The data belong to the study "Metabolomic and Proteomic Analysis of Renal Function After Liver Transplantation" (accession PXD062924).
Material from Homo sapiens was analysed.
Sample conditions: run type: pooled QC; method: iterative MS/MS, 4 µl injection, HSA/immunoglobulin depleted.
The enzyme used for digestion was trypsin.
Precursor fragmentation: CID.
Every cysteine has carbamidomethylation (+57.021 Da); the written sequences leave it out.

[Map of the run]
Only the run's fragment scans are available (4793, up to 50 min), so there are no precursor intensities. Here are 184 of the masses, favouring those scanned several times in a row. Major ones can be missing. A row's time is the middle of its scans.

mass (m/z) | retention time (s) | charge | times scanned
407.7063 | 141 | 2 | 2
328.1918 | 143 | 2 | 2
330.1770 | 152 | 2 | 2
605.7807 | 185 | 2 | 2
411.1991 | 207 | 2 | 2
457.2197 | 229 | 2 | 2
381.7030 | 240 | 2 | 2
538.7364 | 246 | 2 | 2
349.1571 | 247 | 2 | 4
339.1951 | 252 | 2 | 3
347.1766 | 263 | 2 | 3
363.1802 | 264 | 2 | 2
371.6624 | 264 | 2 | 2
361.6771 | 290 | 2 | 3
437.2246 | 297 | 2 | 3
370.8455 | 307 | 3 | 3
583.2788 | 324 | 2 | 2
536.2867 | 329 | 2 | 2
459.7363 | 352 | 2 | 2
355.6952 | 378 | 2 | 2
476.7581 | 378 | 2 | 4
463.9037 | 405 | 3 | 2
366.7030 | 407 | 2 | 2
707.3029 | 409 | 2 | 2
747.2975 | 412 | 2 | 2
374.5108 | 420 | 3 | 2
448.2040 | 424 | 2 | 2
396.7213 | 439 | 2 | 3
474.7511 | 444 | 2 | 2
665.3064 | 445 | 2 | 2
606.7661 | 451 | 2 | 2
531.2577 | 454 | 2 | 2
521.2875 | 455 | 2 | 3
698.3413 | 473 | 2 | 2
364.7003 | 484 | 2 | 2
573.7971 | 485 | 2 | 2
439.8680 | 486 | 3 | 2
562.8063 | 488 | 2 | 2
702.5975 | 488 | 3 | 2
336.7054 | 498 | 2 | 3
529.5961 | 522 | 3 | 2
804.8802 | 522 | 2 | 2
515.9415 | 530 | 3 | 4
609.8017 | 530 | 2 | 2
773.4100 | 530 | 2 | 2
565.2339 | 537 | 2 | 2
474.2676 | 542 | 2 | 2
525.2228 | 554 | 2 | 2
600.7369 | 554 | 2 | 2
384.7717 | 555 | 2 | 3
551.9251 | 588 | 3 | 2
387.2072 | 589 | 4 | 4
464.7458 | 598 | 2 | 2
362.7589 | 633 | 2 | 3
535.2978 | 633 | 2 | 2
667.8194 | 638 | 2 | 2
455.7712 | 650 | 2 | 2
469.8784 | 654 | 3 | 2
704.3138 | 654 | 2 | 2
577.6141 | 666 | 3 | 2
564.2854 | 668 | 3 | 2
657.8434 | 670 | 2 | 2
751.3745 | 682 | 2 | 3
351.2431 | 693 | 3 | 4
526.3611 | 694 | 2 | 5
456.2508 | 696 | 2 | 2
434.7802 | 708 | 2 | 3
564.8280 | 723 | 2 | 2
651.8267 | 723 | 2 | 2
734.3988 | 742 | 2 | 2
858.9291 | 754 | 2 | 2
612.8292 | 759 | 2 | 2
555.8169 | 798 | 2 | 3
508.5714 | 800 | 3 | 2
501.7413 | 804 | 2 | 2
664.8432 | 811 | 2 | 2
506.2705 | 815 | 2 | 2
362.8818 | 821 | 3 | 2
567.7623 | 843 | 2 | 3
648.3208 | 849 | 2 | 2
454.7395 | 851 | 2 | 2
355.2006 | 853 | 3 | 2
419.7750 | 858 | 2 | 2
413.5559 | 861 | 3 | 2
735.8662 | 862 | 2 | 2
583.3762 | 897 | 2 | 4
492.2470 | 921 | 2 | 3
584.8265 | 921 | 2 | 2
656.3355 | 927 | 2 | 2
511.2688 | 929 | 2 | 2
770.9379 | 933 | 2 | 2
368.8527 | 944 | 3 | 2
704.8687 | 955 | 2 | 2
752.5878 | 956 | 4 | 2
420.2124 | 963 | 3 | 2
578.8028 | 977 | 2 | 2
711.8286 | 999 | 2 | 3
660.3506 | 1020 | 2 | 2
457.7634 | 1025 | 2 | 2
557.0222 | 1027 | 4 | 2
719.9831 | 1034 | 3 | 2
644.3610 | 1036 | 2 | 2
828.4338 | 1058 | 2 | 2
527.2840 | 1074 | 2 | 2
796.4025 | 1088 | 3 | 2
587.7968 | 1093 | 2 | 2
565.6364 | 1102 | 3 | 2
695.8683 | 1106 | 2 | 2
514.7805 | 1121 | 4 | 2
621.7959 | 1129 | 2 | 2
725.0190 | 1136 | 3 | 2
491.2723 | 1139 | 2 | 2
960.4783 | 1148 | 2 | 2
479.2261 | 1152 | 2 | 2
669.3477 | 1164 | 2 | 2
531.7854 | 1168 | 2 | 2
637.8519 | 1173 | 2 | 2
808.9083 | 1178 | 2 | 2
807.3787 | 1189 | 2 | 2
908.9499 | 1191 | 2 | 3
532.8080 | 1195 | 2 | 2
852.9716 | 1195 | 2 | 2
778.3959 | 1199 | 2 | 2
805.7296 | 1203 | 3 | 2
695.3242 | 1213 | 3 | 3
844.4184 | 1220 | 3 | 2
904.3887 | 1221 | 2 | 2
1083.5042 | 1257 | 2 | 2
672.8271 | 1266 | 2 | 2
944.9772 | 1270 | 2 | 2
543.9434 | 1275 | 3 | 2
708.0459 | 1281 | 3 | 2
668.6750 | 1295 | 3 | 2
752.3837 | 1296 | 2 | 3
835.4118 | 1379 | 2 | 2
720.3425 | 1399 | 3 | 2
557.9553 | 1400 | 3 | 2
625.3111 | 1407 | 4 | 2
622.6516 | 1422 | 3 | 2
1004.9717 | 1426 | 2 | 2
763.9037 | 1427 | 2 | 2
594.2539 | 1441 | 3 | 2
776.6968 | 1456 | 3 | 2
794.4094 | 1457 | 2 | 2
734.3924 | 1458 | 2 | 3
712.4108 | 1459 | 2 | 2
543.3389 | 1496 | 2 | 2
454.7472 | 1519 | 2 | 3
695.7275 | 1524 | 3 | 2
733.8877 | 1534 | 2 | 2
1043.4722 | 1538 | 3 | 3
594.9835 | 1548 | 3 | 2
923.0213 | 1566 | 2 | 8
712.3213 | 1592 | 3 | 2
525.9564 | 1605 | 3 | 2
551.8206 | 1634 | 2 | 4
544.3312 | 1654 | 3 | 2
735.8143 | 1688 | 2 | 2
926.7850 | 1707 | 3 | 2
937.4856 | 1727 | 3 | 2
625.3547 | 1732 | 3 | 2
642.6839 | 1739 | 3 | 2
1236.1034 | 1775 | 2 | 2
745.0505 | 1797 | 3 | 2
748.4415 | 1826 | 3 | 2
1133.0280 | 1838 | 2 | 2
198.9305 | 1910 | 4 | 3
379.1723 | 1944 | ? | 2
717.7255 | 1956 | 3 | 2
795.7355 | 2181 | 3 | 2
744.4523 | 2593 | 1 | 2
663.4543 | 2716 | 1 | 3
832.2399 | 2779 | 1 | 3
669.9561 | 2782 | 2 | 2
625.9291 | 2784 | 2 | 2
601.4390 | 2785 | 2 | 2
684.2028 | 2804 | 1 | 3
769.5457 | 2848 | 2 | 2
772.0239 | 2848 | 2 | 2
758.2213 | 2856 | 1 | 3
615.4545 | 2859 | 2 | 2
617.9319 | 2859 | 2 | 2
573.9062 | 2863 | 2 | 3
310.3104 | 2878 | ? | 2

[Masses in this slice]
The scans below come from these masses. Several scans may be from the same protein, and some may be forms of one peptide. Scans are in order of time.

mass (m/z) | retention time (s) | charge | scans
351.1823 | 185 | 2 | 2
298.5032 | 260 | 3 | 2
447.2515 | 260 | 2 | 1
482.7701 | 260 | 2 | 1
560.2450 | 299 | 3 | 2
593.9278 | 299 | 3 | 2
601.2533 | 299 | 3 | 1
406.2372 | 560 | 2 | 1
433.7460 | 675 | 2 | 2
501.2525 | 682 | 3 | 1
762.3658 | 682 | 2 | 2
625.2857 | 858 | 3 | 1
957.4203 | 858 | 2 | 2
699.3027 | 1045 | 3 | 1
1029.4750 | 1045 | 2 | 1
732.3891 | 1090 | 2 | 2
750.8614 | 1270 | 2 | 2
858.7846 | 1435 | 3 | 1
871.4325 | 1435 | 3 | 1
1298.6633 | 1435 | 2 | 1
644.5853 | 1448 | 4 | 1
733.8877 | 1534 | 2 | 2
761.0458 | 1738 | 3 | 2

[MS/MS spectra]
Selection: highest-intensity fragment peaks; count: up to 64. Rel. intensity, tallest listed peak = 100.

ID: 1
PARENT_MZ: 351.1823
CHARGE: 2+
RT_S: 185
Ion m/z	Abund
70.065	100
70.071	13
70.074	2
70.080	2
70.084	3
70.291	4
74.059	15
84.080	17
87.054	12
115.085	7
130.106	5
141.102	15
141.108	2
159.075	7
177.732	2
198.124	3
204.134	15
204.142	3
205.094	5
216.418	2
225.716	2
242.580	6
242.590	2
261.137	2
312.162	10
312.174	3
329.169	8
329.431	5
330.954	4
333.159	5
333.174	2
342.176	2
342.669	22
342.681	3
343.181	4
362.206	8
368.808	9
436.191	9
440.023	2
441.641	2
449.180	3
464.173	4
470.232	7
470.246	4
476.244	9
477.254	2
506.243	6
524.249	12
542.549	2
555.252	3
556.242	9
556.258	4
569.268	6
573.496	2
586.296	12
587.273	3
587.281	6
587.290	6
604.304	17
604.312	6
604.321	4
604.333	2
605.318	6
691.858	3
Matched peaks:
* 70.065 = immonium P
* 74.059 = immonium T
* 84.080 = immonium K-NH3
* 159.075 = internal-TG
* 198.124 = a2
* 204.134 = y2
* 342.176 = precursor-H2O++
* 342.669 = precursor-NH3++
* 362.206 = y4
* 476.244 = y5
* 555.252 = b6
* 586.296 = y6-H2O
* 587.281 = y6-NH3
* 604.304 = y6
Suggested sequence: PQNTGGK, probability 95%
From: Serotransferrin (TF, P02787)

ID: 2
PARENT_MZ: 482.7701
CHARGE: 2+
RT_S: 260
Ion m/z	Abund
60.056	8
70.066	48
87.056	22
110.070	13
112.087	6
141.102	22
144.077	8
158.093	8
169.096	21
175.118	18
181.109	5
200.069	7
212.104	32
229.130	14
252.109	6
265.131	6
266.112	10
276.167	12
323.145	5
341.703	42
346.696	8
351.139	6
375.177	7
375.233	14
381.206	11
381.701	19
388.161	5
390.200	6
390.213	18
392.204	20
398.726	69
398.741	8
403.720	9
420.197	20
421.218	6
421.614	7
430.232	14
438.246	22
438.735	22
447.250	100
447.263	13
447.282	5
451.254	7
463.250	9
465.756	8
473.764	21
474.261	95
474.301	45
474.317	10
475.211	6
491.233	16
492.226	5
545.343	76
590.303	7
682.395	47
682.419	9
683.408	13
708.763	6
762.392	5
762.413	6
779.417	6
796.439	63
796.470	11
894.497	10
Matched peaks:
* 70.066 = immonium P
* 87.056 = immonium N
* 110.070 = immonium H
* 112.087 = immonium R-NH3
* 141.102 = a2
* 158.093 = y1-NH3
* 169.096 = b2
* 175.118 = y1
* 212.104 = internal-PN
* 252.109 = internal-NH
* 265.131 = b3-H2O
* 266.112 = b3-NH3
* 276.167 = y2
* 323.145 = internal-NHA
* 341.703 = y6++
* 375.233 = y3
* 390.213 = y7-NH3++
* 392.204 = a4
* 398.726 = y7++
* 420.197 = b4
* 438.246 = y8-H2O++
* 438.735 = y8-NH3++
* 447.250 = y8++
* 473.764 = precursor-H2O++
* 474.261 = precursor-NH3++
* 474.301 = y4
* 491.233 = b5
* 545.343 = y5
* 590.303 = b6
* 682.395 = y6
* 779.417 = y7-NH3
* 796.439 = y7
Suggested sequence: APNHAVVTR, probability 99%
From: Serotransferrin (TF, P02787)

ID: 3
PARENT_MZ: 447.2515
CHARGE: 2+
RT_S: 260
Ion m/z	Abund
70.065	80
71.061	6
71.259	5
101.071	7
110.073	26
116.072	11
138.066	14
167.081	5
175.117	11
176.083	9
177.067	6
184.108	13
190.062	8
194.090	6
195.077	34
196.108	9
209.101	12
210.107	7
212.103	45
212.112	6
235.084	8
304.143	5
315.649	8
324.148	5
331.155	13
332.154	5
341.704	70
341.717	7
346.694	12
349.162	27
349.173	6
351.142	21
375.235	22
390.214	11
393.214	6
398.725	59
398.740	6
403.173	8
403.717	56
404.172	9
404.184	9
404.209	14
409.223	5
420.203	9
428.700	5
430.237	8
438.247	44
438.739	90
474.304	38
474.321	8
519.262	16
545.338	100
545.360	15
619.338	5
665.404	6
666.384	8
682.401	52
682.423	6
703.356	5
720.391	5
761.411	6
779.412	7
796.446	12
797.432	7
Compared with scan 2, this peptide measures about 71.04 Da lighter. The peaks in common include that scan's y1, y3, y4, y5, y6, y6++, y7 and y7++. Shifted by that mass: scan 2's b4 to 349.162 (b3 here), b5 to 420.203 (b4 here), b6 to 519.262 (b5 here).
Matched peaks:
* 70.065 = immonium P
* 110.073 = immonium H
* 175.117 = y1
* 184.108 = a2
* 194.090 = b2-H2O
* 195.077 = b2-NH3
* 212.103 = b2
* 331.155 = b3-H2O
* 341.704 = y6++
* 349.162 = b3
* 375.235 = y3
* 390.214 = y7-NH3++
* 398.725 = y7++
* 403.173 = b4-NH3
* 420.203 = b4
* 438.247 = precursor-H2O++
* 438.739 = precursor-NH3++
* 474.304 = y4
* 519.262 = b5
* 545.338 = y5
* 682.401 = y6
* 779.412 = y7-NH3
* 796.446 = y7
Suggested sequence: PNHAVVTR, probability 99%
From: Serotransferrin (TF, P02787)

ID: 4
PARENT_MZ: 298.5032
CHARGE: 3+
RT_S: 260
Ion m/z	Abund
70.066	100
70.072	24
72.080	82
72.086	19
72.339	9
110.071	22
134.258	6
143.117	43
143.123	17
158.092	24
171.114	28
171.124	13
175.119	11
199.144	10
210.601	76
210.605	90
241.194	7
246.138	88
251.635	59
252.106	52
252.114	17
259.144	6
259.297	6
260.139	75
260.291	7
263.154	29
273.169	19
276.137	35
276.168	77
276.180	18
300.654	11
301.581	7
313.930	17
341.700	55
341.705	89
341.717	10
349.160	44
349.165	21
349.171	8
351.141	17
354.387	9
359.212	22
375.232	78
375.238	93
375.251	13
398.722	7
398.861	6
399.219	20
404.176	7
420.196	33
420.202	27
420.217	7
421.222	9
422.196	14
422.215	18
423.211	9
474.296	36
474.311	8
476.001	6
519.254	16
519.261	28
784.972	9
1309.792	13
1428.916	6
The same neutral mass as scan 3, in a different charge state and at about the same time. Shared peaks include that scan's b3, b4, b5, y1, y3, y4, y6++ and y7++.
Matched peaks:
* 70.066 = immonium P
* 72.080 = immonium V
* 110.071 = immonium H
* 143.117 = internal-AV-CO
* 158.092 = y1-NH3
* 171.114 = internal-AV
* 175.119 = y1
* 199.144 = internal-VV
* 210.605 = b4++
* 259.144 = y2-NH3
* 260.139 = b5++
* 273.169 = y5++
* 276.168 = y2
* 341.705 = y6++
* 349.160 = b3
* 375.238 = y3
* 398.722 = y7++
* 420.202 = b4
* 422.215 = internal-NHAV
* 474.311 = y4
* 519.261 = b5
Suggested sequence: PNHAVVTR, probability 99%
From: Serotransferrin (TF, P02787)

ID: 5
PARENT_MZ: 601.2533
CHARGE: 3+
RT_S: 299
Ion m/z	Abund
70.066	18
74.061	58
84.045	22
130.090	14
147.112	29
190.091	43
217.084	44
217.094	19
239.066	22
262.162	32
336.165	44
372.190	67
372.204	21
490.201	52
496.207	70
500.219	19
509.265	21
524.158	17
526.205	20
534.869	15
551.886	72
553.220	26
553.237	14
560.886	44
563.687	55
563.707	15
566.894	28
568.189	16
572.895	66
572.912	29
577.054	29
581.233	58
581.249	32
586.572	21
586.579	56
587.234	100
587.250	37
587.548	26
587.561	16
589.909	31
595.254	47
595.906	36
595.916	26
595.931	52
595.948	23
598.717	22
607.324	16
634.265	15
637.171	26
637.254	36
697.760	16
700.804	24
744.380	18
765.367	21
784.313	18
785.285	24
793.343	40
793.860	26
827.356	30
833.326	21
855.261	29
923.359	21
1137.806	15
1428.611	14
Matched peaks: none
Suggested sequence: no peptide assigned

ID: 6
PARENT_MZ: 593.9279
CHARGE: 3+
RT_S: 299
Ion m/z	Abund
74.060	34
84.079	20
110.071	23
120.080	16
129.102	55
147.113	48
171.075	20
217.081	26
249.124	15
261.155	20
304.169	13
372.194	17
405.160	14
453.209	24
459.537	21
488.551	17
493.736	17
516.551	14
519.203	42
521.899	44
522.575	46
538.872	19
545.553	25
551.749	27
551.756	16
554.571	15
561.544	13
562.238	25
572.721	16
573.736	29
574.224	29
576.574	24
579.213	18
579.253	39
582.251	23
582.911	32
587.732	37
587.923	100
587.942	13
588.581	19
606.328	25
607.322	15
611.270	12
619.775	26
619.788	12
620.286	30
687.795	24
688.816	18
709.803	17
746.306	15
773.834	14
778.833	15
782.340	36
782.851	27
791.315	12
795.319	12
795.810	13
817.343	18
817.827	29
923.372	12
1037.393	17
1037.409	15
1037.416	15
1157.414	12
Matched peaks:
* 74.060 = y1++
* 110.071 = immonium H
* 120.080 = immonium F
* 129.102 = y1-H2O
* 147.113 = y1
* 217.081 = b2
* 261.155 = y2
* 372.194 = y6++
* 405.160 = b4
* 493.736 = y8++
* 519.203 = b9++
* 521.899 = y13+++
* 579.213 = b10-NH3++
* 587.732 = b10++
* 587.923 = precursor-H2O+++
* 606.328 = y5
* 611.270 = y10-NH3++
* 619.775 = y10++
* 773.834 = y13-NH3++
* 782.340 = y13++
* 817.343 = b14++
* 1037.393 = b9
* 1157.414 = b10-NH3
Suggested sequence: TDTSHHDQDHPTFNK, probability 99%
From: Alpha-1-antitrypsin (SERPINA1, P01009)

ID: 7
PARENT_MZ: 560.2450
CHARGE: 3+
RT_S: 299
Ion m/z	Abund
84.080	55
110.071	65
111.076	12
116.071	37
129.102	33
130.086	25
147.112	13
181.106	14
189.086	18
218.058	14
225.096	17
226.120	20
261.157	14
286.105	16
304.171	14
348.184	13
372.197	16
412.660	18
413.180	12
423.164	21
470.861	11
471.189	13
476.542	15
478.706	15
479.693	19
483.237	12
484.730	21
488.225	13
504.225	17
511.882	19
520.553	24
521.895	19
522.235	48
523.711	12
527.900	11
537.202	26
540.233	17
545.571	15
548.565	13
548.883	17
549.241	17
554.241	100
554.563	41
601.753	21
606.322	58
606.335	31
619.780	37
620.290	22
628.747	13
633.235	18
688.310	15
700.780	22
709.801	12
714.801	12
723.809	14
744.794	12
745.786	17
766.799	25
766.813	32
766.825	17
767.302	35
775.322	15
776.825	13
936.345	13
Against scan 6, the neutral mass is about 101.05 Da lighter. Shared peaks include that scan's y1, y2, y5, y6++ and y10++. Shifted by that mass, divided by the ion's charge: that scan's b9 to 936.345 (b8 here), b10++ to 537.202 (b9++ here), b14++ to 766.813 (b13++ here).
Matched peaks:
* 84.080 = immonium K-NH3
* 110.071 = immonium H
* 111.076 = immonium H isotope
* 129.102 = y1-H2O
* 130.086 = y1-NH3
* 147.112 = y1
* 189.086 = a2
* 261.157 = y2
* 286.105 = b3-H2O
* 372.197 = y6++
* 423.164 = b4-H2O
* 483.237 = internal-HPTF
* 484.730 = y8-H2O++
* 537.202 = b9++
* 554.241 = precursor-H2O+++
* 554.563 = precursor-NH3+++
* 606.322 = y5
* 619.780 = y10++
* 688.310 = y11++
* 700.780 = b12-H2O++
* 709.801 = b12++
* 766.813 = b13++
* 936.345 = b8
Suggested sequence: DTSHHDQDHPTFNK, probability 75%; anything else, probability 25%
From: Alpha-1-antitrypsin (SERPINA1, P01009), if the peptide is right

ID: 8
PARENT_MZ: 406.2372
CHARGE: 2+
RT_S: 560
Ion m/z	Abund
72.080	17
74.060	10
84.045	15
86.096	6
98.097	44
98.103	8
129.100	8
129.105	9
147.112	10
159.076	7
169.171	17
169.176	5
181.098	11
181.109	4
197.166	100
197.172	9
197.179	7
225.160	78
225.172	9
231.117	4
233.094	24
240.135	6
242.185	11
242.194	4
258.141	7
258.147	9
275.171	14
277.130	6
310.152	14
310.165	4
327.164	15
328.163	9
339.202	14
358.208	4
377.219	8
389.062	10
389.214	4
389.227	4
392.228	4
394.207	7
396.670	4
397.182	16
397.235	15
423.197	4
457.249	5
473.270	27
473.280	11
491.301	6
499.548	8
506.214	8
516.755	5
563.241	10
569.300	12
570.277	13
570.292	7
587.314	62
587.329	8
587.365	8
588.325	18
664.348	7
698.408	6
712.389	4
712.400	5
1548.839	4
Matched peaks:
* 72.080 = immonium V
* 74.060 = immonium T
* 84.045 = immonium Q-NH3
* 98.097 = a1
* 147.112 = y1
* 197.166 = a2
* 225.160 = b2
* 258.147 = y2-NH3
* 275.171 = y2
* 327.164 = internal-PTQ
* 339.202 = b3
* 358.208 = y3-H2O
* 397.235 = precursor-H2O++
* 473.270 = y4
* 569.300 = y5-H2O
* 570.292 = y5-NH3
* 587.314 = y5
Suggested sequence: [Delta:H(2)C(2)]-VVNPTQK, probability 35%; anything else, probability 65%
From: Alpha-1-antitrypsin (SERPINA1, P01009) (or a close relative), if the peptide is right

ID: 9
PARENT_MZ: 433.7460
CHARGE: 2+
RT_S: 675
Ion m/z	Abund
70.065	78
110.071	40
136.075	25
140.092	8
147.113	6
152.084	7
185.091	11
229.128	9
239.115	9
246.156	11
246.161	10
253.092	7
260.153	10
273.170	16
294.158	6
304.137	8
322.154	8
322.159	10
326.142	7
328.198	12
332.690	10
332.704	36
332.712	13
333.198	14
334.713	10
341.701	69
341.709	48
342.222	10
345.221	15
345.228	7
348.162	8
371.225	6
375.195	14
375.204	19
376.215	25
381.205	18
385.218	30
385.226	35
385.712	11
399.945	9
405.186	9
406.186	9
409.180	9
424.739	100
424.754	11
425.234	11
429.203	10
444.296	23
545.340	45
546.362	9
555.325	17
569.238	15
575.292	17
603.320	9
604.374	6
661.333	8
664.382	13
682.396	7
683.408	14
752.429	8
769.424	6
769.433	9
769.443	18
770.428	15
Matched peaks:
* 70.065 = immonium P
* 110.071 = immonium H
* 185.091 = b2
* 229.128 = y2-NH3
* 246.156 = y2
* 273.170 = y5++
* 294.158 = a3
* 304.137 = b3-H2O
* 322.154 = b3
* 326.142 = internal-SHT
* 328.198 = y3-NH3
* 332.704 = y6-H2O++
* 341.701 = y6++
* 345.221 = y3
* 371.225 = internal-TVVA
* 376.215 = y7-H2O++
* 385.218 = y7++
* 405.186 = b4-H2O
* 424.739 = precursor-H2O++
* 425.234 = precursor-NH3++
* 444.296 = y4
* 545.340 = y5
* 603.320 = b6-H2O
* 664.382 = y6-H2O
* 682.396 = y6
* 769.433 = y7
Suggested sequence: PSHTVVAR, probability 99%
From: Serotransferrin (TF, P02787)

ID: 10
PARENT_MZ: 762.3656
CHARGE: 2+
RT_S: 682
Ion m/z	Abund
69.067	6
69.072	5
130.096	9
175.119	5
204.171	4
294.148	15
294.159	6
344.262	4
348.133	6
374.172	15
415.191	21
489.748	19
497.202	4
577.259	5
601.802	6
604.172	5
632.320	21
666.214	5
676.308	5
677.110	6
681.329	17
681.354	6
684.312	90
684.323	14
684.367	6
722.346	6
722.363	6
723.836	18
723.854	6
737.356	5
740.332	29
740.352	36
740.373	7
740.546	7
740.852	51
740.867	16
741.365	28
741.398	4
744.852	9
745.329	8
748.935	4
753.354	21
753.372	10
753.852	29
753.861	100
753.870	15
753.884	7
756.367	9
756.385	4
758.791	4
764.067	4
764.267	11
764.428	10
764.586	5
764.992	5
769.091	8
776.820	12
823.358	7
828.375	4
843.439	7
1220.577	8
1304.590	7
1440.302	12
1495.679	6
Matched peaks:
* 175.119 = y1
* 374.172 = b3
* 632.320 = y11++
* 753.354 = precursor-H2O++
* 753.852 = precursor-NH3++
* 843.439 = y8
Suggested sequence: MELERPGGNEITR plus a sodium ion in place of a proton (+21.982 Da), site not determined, probability 35%; anything else, probability 65%
From: Fibrinogen alpha chain (FGA, P02671), if the peptide is right

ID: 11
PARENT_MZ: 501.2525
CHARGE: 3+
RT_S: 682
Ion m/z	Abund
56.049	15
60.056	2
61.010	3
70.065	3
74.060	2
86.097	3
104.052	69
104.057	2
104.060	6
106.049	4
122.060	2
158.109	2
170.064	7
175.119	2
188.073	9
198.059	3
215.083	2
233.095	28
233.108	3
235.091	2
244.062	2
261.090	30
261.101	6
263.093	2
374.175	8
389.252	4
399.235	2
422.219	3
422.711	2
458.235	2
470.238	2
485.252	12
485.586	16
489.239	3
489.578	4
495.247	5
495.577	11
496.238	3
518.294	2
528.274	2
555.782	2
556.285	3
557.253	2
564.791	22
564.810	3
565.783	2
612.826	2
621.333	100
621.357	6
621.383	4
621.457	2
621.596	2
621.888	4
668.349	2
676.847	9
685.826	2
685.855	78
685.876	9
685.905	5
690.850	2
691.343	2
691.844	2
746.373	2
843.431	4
Matched peaks:
* 70.065 = immonium P
* 74.060 = immonium T
* 86.097 = immonium L/I
* 104.052 = immonium M
* 175.119 = y1
* 233.095 = a2
* 261.090 = b2
* 374.175 = b3
* 389.252 = y3
* 399.235 = internal-LER
* 422.219 = y8++
* 495.247 = precursor-H2O+++
* 495.577 = precursor-NH3+++
* 518.294 = y4
* 528.274 = internal-ELER
* 555.782 = y10-H2O++
* 556.285 = y10-H2O++ isotope
* 557.253 = b10++
* 564.791 = y10++
* 621.333 = y11++
* 676.847 = y12-H2O++
* 685.855 = y12++
* 746.373 = y7
* 843.431 = y8
Suggested sequence: MELERPGGNEITR, probability 99%
From: Fibrinogen alpha chain (FGA, P02671)

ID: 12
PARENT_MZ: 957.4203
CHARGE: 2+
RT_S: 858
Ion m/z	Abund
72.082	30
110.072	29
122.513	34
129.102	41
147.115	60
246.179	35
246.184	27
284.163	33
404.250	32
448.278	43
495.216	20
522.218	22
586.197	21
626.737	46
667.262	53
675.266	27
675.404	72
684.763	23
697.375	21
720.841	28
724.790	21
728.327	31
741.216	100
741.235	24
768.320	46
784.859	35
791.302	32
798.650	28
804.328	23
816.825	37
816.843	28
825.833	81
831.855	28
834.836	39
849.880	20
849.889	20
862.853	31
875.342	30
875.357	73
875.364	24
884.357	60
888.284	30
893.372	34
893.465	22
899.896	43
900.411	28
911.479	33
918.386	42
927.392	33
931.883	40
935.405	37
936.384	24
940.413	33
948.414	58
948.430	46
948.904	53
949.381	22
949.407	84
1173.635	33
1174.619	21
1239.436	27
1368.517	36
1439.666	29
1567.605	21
Matched peaks:
* 72.082 = immonium V
* 110.072 = immonium H
* 129.102 = y1-H2O
* 147.115 = y1
* 246.179 = y2
* 448.278 = y4
* 675.404 = y6
* 724.790 = b12-H2O++
* 741.216 = b6
* 784.859 = y13++
* 825.833 = b14-H2O++
* 834.836 = b14++
* 875.364 = b15-H2O++
* 884.357 = b15++
* 888.284 = b7
* 899.896 = y15++
* 948.414 = precursor-H2O++
* 948.904 = precursor-NH3++
* 949.407 = precursor-NH3++ isotope
* 1173.635 = y10
* 1239.436 = b10
* 1439.666 = y12
* 1567.605 = b13
Suggested sequence: DTEEEDFHVDQVTTVK, carrying a sodium ion in place of a proton (+21.982 Da) at an undetermined site, probability 90%
From: Alpha-1-antitrypsin (SERPINA1, P01009)

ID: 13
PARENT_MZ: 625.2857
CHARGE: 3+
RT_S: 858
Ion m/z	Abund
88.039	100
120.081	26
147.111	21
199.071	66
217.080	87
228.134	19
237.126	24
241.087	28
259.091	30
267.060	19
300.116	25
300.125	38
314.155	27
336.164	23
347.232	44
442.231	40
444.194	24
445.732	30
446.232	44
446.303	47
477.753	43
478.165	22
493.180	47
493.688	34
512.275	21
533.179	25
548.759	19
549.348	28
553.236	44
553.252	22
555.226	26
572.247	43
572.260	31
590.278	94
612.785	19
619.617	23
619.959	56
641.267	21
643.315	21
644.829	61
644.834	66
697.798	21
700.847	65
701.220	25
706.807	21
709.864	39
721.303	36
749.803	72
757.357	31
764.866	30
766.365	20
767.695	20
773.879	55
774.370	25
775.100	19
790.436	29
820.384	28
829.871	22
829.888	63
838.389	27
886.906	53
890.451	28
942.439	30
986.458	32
Matched peaks:
* 88.039 = a1
* 120.081 = immonium F
* 147.111 = y1
* 199.071 = b2-H2O
* 217.080 = b2
* 347.232 = y3
* 442.231 = internal-VDQV
* 493.180 = b8++
* 619.617 = precursor-NH3+++
* 644.829 = y11++
* 701.220 = b6
* 764.866 = y13++
* 790.436 = y7
* 820.384 = y14-H2O++
Suggested sequence: DTEEE[Dehydrated]DFHVDQVTTVK, probability 25%; DTEE[Dehydrated]EDFHVDQVTTVK, probability 25%; DT[Dehydrated]EEEDFHVDQVTTVK, probability 15%; DTE[Dehydrated]EEDFHVDQVTTVK, probability 10%; anything else, probability 25%
From: Alpha-1-antitrypsin (SERPINA1, P01009), if the peptide is right

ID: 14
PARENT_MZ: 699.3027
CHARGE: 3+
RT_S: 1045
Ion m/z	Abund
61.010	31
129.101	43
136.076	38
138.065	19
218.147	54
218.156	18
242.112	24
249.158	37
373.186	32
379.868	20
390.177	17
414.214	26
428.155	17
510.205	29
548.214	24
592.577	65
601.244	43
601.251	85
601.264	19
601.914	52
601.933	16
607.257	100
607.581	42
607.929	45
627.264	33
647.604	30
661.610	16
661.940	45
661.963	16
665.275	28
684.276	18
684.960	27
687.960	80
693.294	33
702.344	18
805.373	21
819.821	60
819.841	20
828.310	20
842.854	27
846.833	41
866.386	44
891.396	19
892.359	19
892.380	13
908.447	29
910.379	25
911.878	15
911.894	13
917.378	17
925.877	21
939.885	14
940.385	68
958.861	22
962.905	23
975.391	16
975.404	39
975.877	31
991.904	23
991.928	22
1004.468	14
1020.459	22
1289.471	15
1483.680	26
Matched peaks: none
Suggested sequence: none found

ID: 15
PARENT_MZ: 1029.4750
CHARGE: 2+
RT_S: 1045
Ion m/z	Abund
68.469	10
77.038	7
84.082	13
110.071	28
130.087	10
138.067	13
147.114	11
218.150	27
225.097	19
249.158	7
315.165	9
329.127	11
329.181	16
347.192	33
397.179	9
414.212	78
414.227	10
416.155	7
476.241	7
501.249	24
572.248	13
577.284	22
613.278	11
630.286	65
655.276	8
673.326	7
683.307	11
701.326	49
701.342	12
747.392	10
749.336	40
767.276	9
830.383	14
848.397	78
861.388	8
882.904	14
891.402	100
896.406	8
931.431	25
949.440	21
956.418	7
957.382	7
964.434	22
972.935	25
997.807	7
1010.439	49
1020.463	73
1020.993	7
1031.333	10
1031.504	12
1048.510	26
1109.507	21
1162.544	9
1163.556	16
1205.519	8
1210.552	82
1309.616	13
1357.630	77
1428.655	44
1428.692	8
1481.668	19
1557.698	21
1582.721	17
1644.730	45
Matched peaks:
* 84.082 = immonium K-NH3
* 110.071 = immonium H
* 130.087 = y1-NH3
* 147.114 = y1
* 218.150 = y2
* 225.097 = internal-HS
* 249.158 = a2
* 315.165 = internal-TVN
* 329.181 = y3-H2O
* 347.192 = y3
* 414.212 = b3
* 476.241 = y4
* 501.249 = b4
* 577.284 = y5
* 630.286 = b5
* 673.326 = a6
* 683.307 = b6-H2O
* 701.326 = b6
* 749.336 = y7
* 830.383 = b7-H2O
* 848.397 = b7
* 882.904 = y16-NH3++
* 891.402 = y16++
* 896.406 = y8
* 931.431 = b8-H2O
* 949.440 = b8
* 956.418 = b17++
* 964.434 = y17-NH3++
* 972.935 = y17++
* 1010.439 = y9
* 1020.463 = precursor-H2O++
* 1048.510 = b9
* 1109.507 = y10
* 1162.544 = b10
* 1210.552 = y11
* 1309.616 = b11
* 1357.630 = y12
* 1428.655 = y13
* 1481.668 = b13
* 1557.698 = y14
* 1582.721 = b14
* 1644.730 = y15
Suggested sequence: LYHSEAFTVNFGDTEEAK, probability 99%
From: Alpha-1-antitrypsin (SERPINA1, P01009)

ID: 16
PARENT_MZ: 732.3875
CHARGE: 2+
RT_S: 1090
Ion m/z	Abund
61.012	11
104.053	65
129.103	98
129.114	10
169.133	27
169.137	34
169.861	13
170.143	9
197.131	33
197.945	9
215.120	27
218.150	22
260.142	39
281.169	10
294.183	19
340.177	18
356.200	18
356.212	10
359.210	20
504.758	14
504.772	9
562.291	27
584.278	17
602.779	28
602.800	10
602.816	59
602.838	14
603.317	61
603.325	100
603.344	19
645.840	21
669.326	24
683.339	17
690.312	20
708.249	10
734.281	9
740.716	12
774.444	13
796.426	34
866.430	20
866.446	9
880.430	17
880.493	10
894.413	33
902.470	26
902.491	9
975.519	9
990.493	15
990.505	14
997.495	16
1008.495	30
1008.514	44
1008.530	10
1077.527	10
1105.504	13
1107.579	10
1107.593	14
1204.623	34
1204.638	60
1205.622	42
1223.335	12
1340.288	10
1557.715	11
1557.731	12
Matched peaks:
* 104.053 = immonium M
* 129.103 = y1-H2O
* 260.142 = b2
* 294.183 = y2
* 504.758 = y9++
* 562.291 = y5
* 602.816 = y11++
* 603.317 = y11++ isotope
* 690.312 = b6
* 774.444 = y7
* 902.470 = b8
* 990.505 = y9-H2O
* 1008.514 = y9
* 1107.579 = y10
* 1204.638 = y11
Suggested sequence: MKPVPDLVPGNFK with a sodium ion in place of a proton (+21.982 Da) (unlocalised), probability 90%
From: Fibrinogen alpha chain (FGA, P02671)

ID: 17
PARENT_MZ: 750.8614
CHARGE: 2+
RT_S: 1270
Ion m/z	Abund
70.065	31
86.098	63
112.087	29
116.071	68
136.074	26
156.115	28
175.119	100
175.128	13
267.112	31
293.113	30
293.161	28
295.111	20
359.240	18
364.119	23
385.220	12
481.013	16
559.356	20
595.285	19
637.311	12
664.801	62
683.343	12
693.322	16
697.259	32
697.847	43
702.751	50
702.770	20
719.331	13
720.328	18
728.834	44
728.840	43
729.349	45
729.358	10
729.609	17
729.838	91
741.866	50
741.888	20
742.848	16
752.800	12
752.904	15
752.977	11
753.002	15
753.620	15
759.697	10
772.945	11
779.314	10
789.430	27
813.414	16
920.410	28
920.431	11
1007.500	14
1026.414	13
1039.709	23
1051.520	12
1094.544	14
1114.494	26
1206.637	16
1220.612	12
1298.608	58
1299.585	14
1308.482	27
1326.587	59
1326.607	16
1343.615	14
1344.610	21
Matched peaks:
* 86.098 = immonium L/I
* 112.087 = immonium R-NH3
* 136.074 = immonium Y
* 175.119 = y1
* 295.111 = b2
* 359.240 = y3
* 559.356 = y5
* 779.314 = b6
* 1298.608 = a11
* 1326.607 = b11
Suggested sequence: MYLGYEYVTAIR + a sodium ion in place of a proton (+21.982 Da) (site open), probability 30%; anything else, probability 70%
From: Serotransferrin (TF, P02787), if the peptide is right

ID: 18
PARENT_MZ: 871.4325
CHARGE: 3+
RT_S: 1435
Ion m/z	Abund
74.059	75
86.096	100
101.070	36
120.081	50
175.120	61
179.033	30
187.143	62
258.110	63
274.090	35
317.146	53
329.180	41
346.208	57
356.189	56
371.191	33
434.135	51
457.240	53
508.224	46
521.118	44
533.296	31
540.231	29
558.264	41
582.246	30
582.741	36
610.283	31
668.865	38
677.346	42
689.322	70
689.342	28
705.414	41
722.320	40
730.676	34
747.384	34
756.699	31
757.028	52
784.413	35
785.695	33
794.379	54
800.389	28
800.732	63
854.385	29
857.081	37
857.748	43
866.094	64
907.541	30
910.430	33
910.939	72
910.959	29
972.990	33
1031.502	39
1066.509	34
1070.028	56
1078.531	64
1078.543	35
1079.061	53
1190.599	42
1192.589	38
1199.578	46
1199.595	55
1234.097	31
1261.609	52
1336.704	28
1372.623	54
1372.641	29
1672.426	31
Matched peaks:
* 74.059 = immonium T
* 86.096 = immonium L/I
* 101.070 = immonium Q
* 120.081 = immonium F
* 187.143 = a2
* 329.180 = b3
* 457.240 = b4
* 533.296 = y5
* 668.865 = y13++
* 1070.028 = y20-NH3++
* 1078.531 = y20++
* 1190.599 = y22-H2O++
* 1199.578 = y22++
* 1336.704 = y13
Suggested sequence: TLNQPDSQLQLTTGNGLFLSEGLK with a calcium ion in place of two protons (+37.947 Da); the site is not settled, probability 35%; anything else, probability 65%
From: Alpha-1-antitrypsin (SERPINA1, P01009), if the peptide is right

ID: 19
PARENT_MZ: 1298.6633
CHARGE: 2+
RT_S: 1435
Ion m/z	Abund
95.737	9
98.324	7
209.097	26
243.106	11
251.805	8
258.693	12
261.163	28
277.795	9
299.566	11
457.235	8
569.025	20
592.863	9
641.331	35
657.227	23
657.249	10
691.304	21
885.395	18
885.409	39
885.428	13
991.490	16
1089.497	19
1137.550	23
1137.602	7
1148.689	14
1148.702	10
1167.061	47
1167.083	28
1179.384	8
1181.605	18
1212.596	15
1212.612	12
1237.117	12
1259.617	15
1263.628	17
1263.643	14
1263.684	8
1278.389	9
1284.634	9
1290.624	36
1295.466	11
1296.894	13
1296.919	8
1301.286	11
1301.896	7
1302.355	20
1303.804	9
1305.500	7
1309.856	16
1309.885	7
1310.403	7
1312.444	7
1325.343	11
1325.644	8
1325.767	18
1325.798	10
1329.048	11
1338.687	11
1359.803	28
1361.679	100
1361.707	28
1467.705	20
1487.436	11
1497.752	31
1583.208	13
Matched peaks: none
Suggested sequence: no reliable match

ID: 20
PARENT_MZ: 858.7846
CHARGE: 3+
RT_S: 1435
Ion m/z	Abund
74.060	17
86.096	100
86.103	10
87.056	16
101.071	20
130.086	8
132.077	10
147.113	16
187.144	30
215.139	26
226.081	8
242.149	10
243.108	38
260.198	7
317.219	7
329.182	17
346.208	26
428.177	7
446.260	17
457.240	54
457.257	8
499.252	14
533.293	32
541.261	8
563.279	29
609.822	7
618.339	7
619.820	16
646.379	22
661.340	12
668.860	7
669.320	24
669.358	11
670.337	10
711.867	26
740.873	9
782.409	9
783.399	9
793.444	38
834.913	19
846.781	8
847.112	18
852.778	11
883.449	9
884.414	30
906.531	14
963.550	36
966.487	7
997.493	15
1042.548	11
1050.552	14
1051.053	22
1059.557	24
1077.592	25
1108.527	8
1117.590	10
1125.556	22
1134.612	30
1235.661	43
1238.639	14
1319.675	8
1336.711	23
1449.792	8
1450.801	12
Matched peaks:
* 74.060 = y1++
* 86.096 = immonium L/I
* 87.056 = immonium N
* 101.071 = immonium Q
* 130.086 = y1-NH3
* 147.113 = y1
* 187.144 = a2
* 215.139 = b2
* 242.149 = internal-QL
* 243.108 = internal-NQ
* 260.198 = y2
* 317.219 = y3
* 329.182 = b3
* 428.177 = internal-QPDS
* 446.260 = y4
* 457.240 = b4
* 533.293 = y5
* 541.261 = internal-PDSQL
* 609.822 = y12-NH3++
* 618.339 = y12++
* 646.379 = y6
* 668.860 = y13++
* 669.320 = b6
* 669.358 = y13++ isotope
* 793.444 = y7
* 852.778 = precursor-H2O+++
* 884.414 = b8
* 906.531 = y8
* 963.550 = y9
* 997.493 = b9
* 1050.552 = y20-H2O++
* 1051.053 = y20-NH3++
* 1059.557 = y20++
* 1077.592 = y10
* 1108.527 = b10-NH3
* 1117.590 = y11-NH3
* 1125.556 = b10
* 1134.612 = y11
* 1235.661 = y12
* 1238.639 = b11
* 1319.675 = y13-NH3
* 1336.711 = y13
* 1449.792 = y14
* 1450.801 = y14 isotope
Suggested sequence: TLNQPDSQLQLTTGNGLFLSEGLK, probability 99%
From: Alpha-1-antitrypsin (SERPINA1, P01009)

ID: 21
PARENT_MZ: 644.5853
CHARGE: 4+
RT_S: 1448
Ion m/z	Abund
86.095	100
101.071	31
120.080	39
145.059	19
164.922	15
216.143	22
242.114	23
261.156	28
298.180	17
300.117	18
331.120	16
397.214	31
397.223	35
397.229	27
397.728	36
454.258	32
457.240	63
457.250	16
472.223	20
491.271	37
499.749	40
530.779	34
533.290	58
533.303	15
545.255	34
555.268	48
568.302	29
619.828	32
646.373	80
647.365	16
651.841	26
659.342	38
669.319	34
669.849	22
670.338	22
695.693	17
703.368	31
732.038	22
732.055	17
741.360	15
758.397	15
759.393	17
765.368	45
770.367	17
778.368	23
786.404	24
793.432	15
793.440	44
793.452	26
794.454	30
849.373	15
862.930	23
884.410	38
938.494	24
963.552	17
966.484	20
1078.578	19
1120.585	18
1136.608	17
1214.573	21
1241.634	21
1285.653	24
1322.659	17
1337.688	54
Relative to scan 20, this peptide measures about 0.98 Da heavier. Recurring here: scan 20's b4, b6, b8, y5, y6, y7 and y9. Shifted by that mass: scan 20's y10 to 1078.578, y13 to 1337.688.
Matched peaks:
* 86.095 = immonium L/I
* 101.071 = immonium Q
* 120.080 = immonium F
* 300.117 = internal-PDS
* 397.229 = y7++
* 457.240 = b4
* 530.779 = y10-H2O++
* 533.290 = y5
* 568.302 = y11++
* 646.373 = y6
* 669.319 = b6
* 793.440 = y7
* 884.410 = b8
* 963.552 = y9
* 1078.578 = y10
* 1322.659 = b12-NH3
* 1337.688 = y13
Suggested sequence: TLNQPDSQLQLTTGN[Deamidated]GLFLSEGLK, probability 90%
From: Alpha-1-antitrypsin (SERPINA1, P01009)

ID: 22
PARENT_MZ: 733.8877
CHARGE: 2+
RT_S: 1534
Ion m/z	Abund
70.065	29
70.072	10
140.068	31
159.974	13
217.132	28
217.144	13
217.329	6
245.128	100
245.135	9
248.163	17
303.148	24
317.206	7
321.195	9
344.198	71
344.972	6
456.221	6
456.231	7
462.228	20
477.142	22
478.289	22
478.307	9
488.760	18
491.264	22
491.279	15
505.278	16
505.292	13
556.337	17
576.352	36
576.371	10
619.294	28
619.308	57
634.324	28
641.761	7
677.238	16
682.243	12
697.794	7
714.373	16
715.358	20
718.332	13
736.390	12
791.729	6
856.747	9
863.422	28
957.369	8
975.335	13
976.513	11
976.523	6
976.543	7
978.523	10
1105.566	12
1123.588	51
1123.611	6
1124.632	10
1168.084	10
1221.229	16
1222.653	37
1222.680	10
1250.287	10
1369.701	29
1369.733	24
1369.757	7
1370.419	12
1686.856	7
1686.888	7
Matched peaks:
* 70.065 = immonium P
* 217.132 = a2
* 245.128 = b2
* 248.163 = y2
* 344.198 = b3
* 488.760 = y8++
* 491.264 = b4
* 619.308 = y5
* 714.373 = y6-H2O
* 715.358 = y6-NH3
* 863.422 = y7
* 976.513 = y8
* 1105.566 = b9
* 1123.588 = y9
* 1222.653 = y10
* 1369.733 = y11
Suggested sequence: PFVFLMIEQNTK, probability 99%
From: Alpha-1-antitrypsin (SERPINA1, P01009)

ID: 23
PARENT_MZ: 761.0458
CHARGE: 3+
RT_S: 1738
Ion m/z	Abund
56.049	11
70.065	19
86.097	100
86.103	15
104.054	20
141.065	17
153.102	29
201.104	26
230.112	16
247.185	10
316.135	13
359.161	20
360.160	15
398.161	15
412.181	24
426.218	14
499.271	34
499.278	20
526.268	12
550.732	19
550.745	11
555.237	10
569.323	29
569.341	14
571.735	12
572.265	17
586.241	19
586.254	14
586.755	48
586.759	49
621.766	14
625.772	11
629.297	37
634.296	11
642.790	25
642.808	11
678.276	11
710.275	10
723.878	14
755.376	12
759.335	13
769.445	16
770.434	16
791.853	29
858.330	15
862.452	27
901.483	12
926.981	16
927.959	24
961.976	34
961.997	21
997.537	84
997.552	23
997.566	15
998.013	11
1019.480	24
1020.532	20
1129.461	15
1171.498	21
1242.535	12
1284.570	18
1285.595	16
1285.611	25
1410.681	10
Matched peaks:
* 70.065 = immonium P
* 86.097 = immonium L/I
* 104.054 = immonium M
* 141.065 = b2-H2O
* 316.135 = internal-PMS
* 359.161 = b4
* 412.181 = b5-H2O
* 499.271 = y9++
* 526.268 = internal-PMSIP
* 569.323 = y5
* 755.376 = precursor-NH3+++
* 769.445 = y7
* 862.452 = y15++
* 961.997 = y18++
* 997.537 = y9
* 1171.498 = b12
* 1284.570 = b13
Suggested sequence: GTEAAGAMFLEAIPMSIPPEVK with a sodium ion in place of a proton (+21.982 Da) (unlocalised), probability 40%; anything else, probability 60%
From: Alpha-1-antitrypsin (SERPINA1, P01009), if the peptide is right

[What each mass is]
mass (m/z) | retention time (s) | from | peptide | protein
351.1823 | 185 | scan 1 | PQNTGGK | TF
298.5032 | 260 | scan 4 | PNHAVVTR | TF
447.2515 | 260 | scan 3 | PNHAVVTR | TF
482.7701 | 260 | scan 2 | APNHAVVTR | TF
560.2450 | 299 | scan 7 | DTSHHDQDHPTFNK (uncertain) | SERPINA1, if the peptide is right
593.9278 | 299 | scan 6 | TDTSHHDQDHPTFNK | SERPINA1
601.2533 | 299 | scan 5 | not assigned | -
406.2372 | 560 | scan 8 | [Delta:H(2)C(2)]-VVNPTQK (only a guess) | SERPINA1 (or a close relative), if the peptide is right
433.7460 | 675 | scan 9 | PSHTVVAR | TF
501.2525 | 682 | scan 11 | MELERPGGNEITR | FGA
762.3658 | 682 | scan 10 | MELERPGGNEITR with a sodium ion in place of a proton (+21.982 Da); the site is not settled (only a guess) | FGA, if the peptide is right
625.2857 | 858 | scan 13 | DTEEE[Dehydrated]DFHVDQVTTVK (only a guess) | SERPINA1, if the peptide is right
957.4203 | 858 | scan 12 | DTEEEDFHVDQVTTVK plus a sodium ion in place of a proton (+21.982 Da), site not determined | SERPINA1
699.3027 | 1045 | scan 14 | not assigned | -
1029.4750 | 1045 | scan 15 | LYHSEAFTVNFGDTEEAK | SERPINA1
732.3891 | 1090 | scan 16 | MKPVPDLVPGNFK with a sodium ion in place of a proton (+21.982 Da) (unlocalised) | FGA
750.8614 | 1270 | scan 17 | MYLGYEYVTAIR plus a sodium ion in place of a proton (+21.982 Da), site not determined (only a guess) | TF, if the peptide is right
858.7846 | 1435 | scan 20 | TLNQPDSQLQLTTGNGLFLSEGLK | SERPINA1
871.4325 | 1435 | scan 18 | TLNQPDSQLQLTTGNGLFLSEGLK and a calcium ion in place of two protons (+37.947 Da), position not fixed by the fragments (only a guess) | SERPINA1, if the peptide is right
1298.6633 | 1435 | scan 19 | not assigned | -
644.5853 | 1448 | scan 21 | TLNQPDSQLQLTTGN[Deamidated]GLFLSEGLK | SERPINA1
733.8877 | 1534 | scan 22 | PFVFLMIEQNTK | SERPINA1
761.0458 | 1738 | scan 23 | GTEAAGAMFLEAIPMSIPPEVK, carrying a sodium ion in place of a proton (+21.982 Da) at an undetermined site (only a guess) | SERPINA1, if the peptide is right

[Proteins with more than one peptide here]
- Scans 1, 2, 3, 4 and 9: 4 peptides of Serotransferrin (TF, P02787). These scans cover residues 266-273, 558-564 and 601-609 of its 698 residues. Scan 17 may belong here too.
- Scans 6, 12, 15, 20, 21 and 22: 5 peptides of Alpha-1-antitrypsin (SERPINA1, P01009). These scans cover residues 35-49, 126-149, 161-178, 226-241 and 393-404 of its 418 residues. Scans 7, 8, 13, 18 and 23 may belong here too.
- Scans 11 and 16: 2 peptides of Fibrinogen alpha chain (FGA, P02671). These scans cover residues 226-238 and 259-271 of its 866 residues. Scan 10 may belong here too.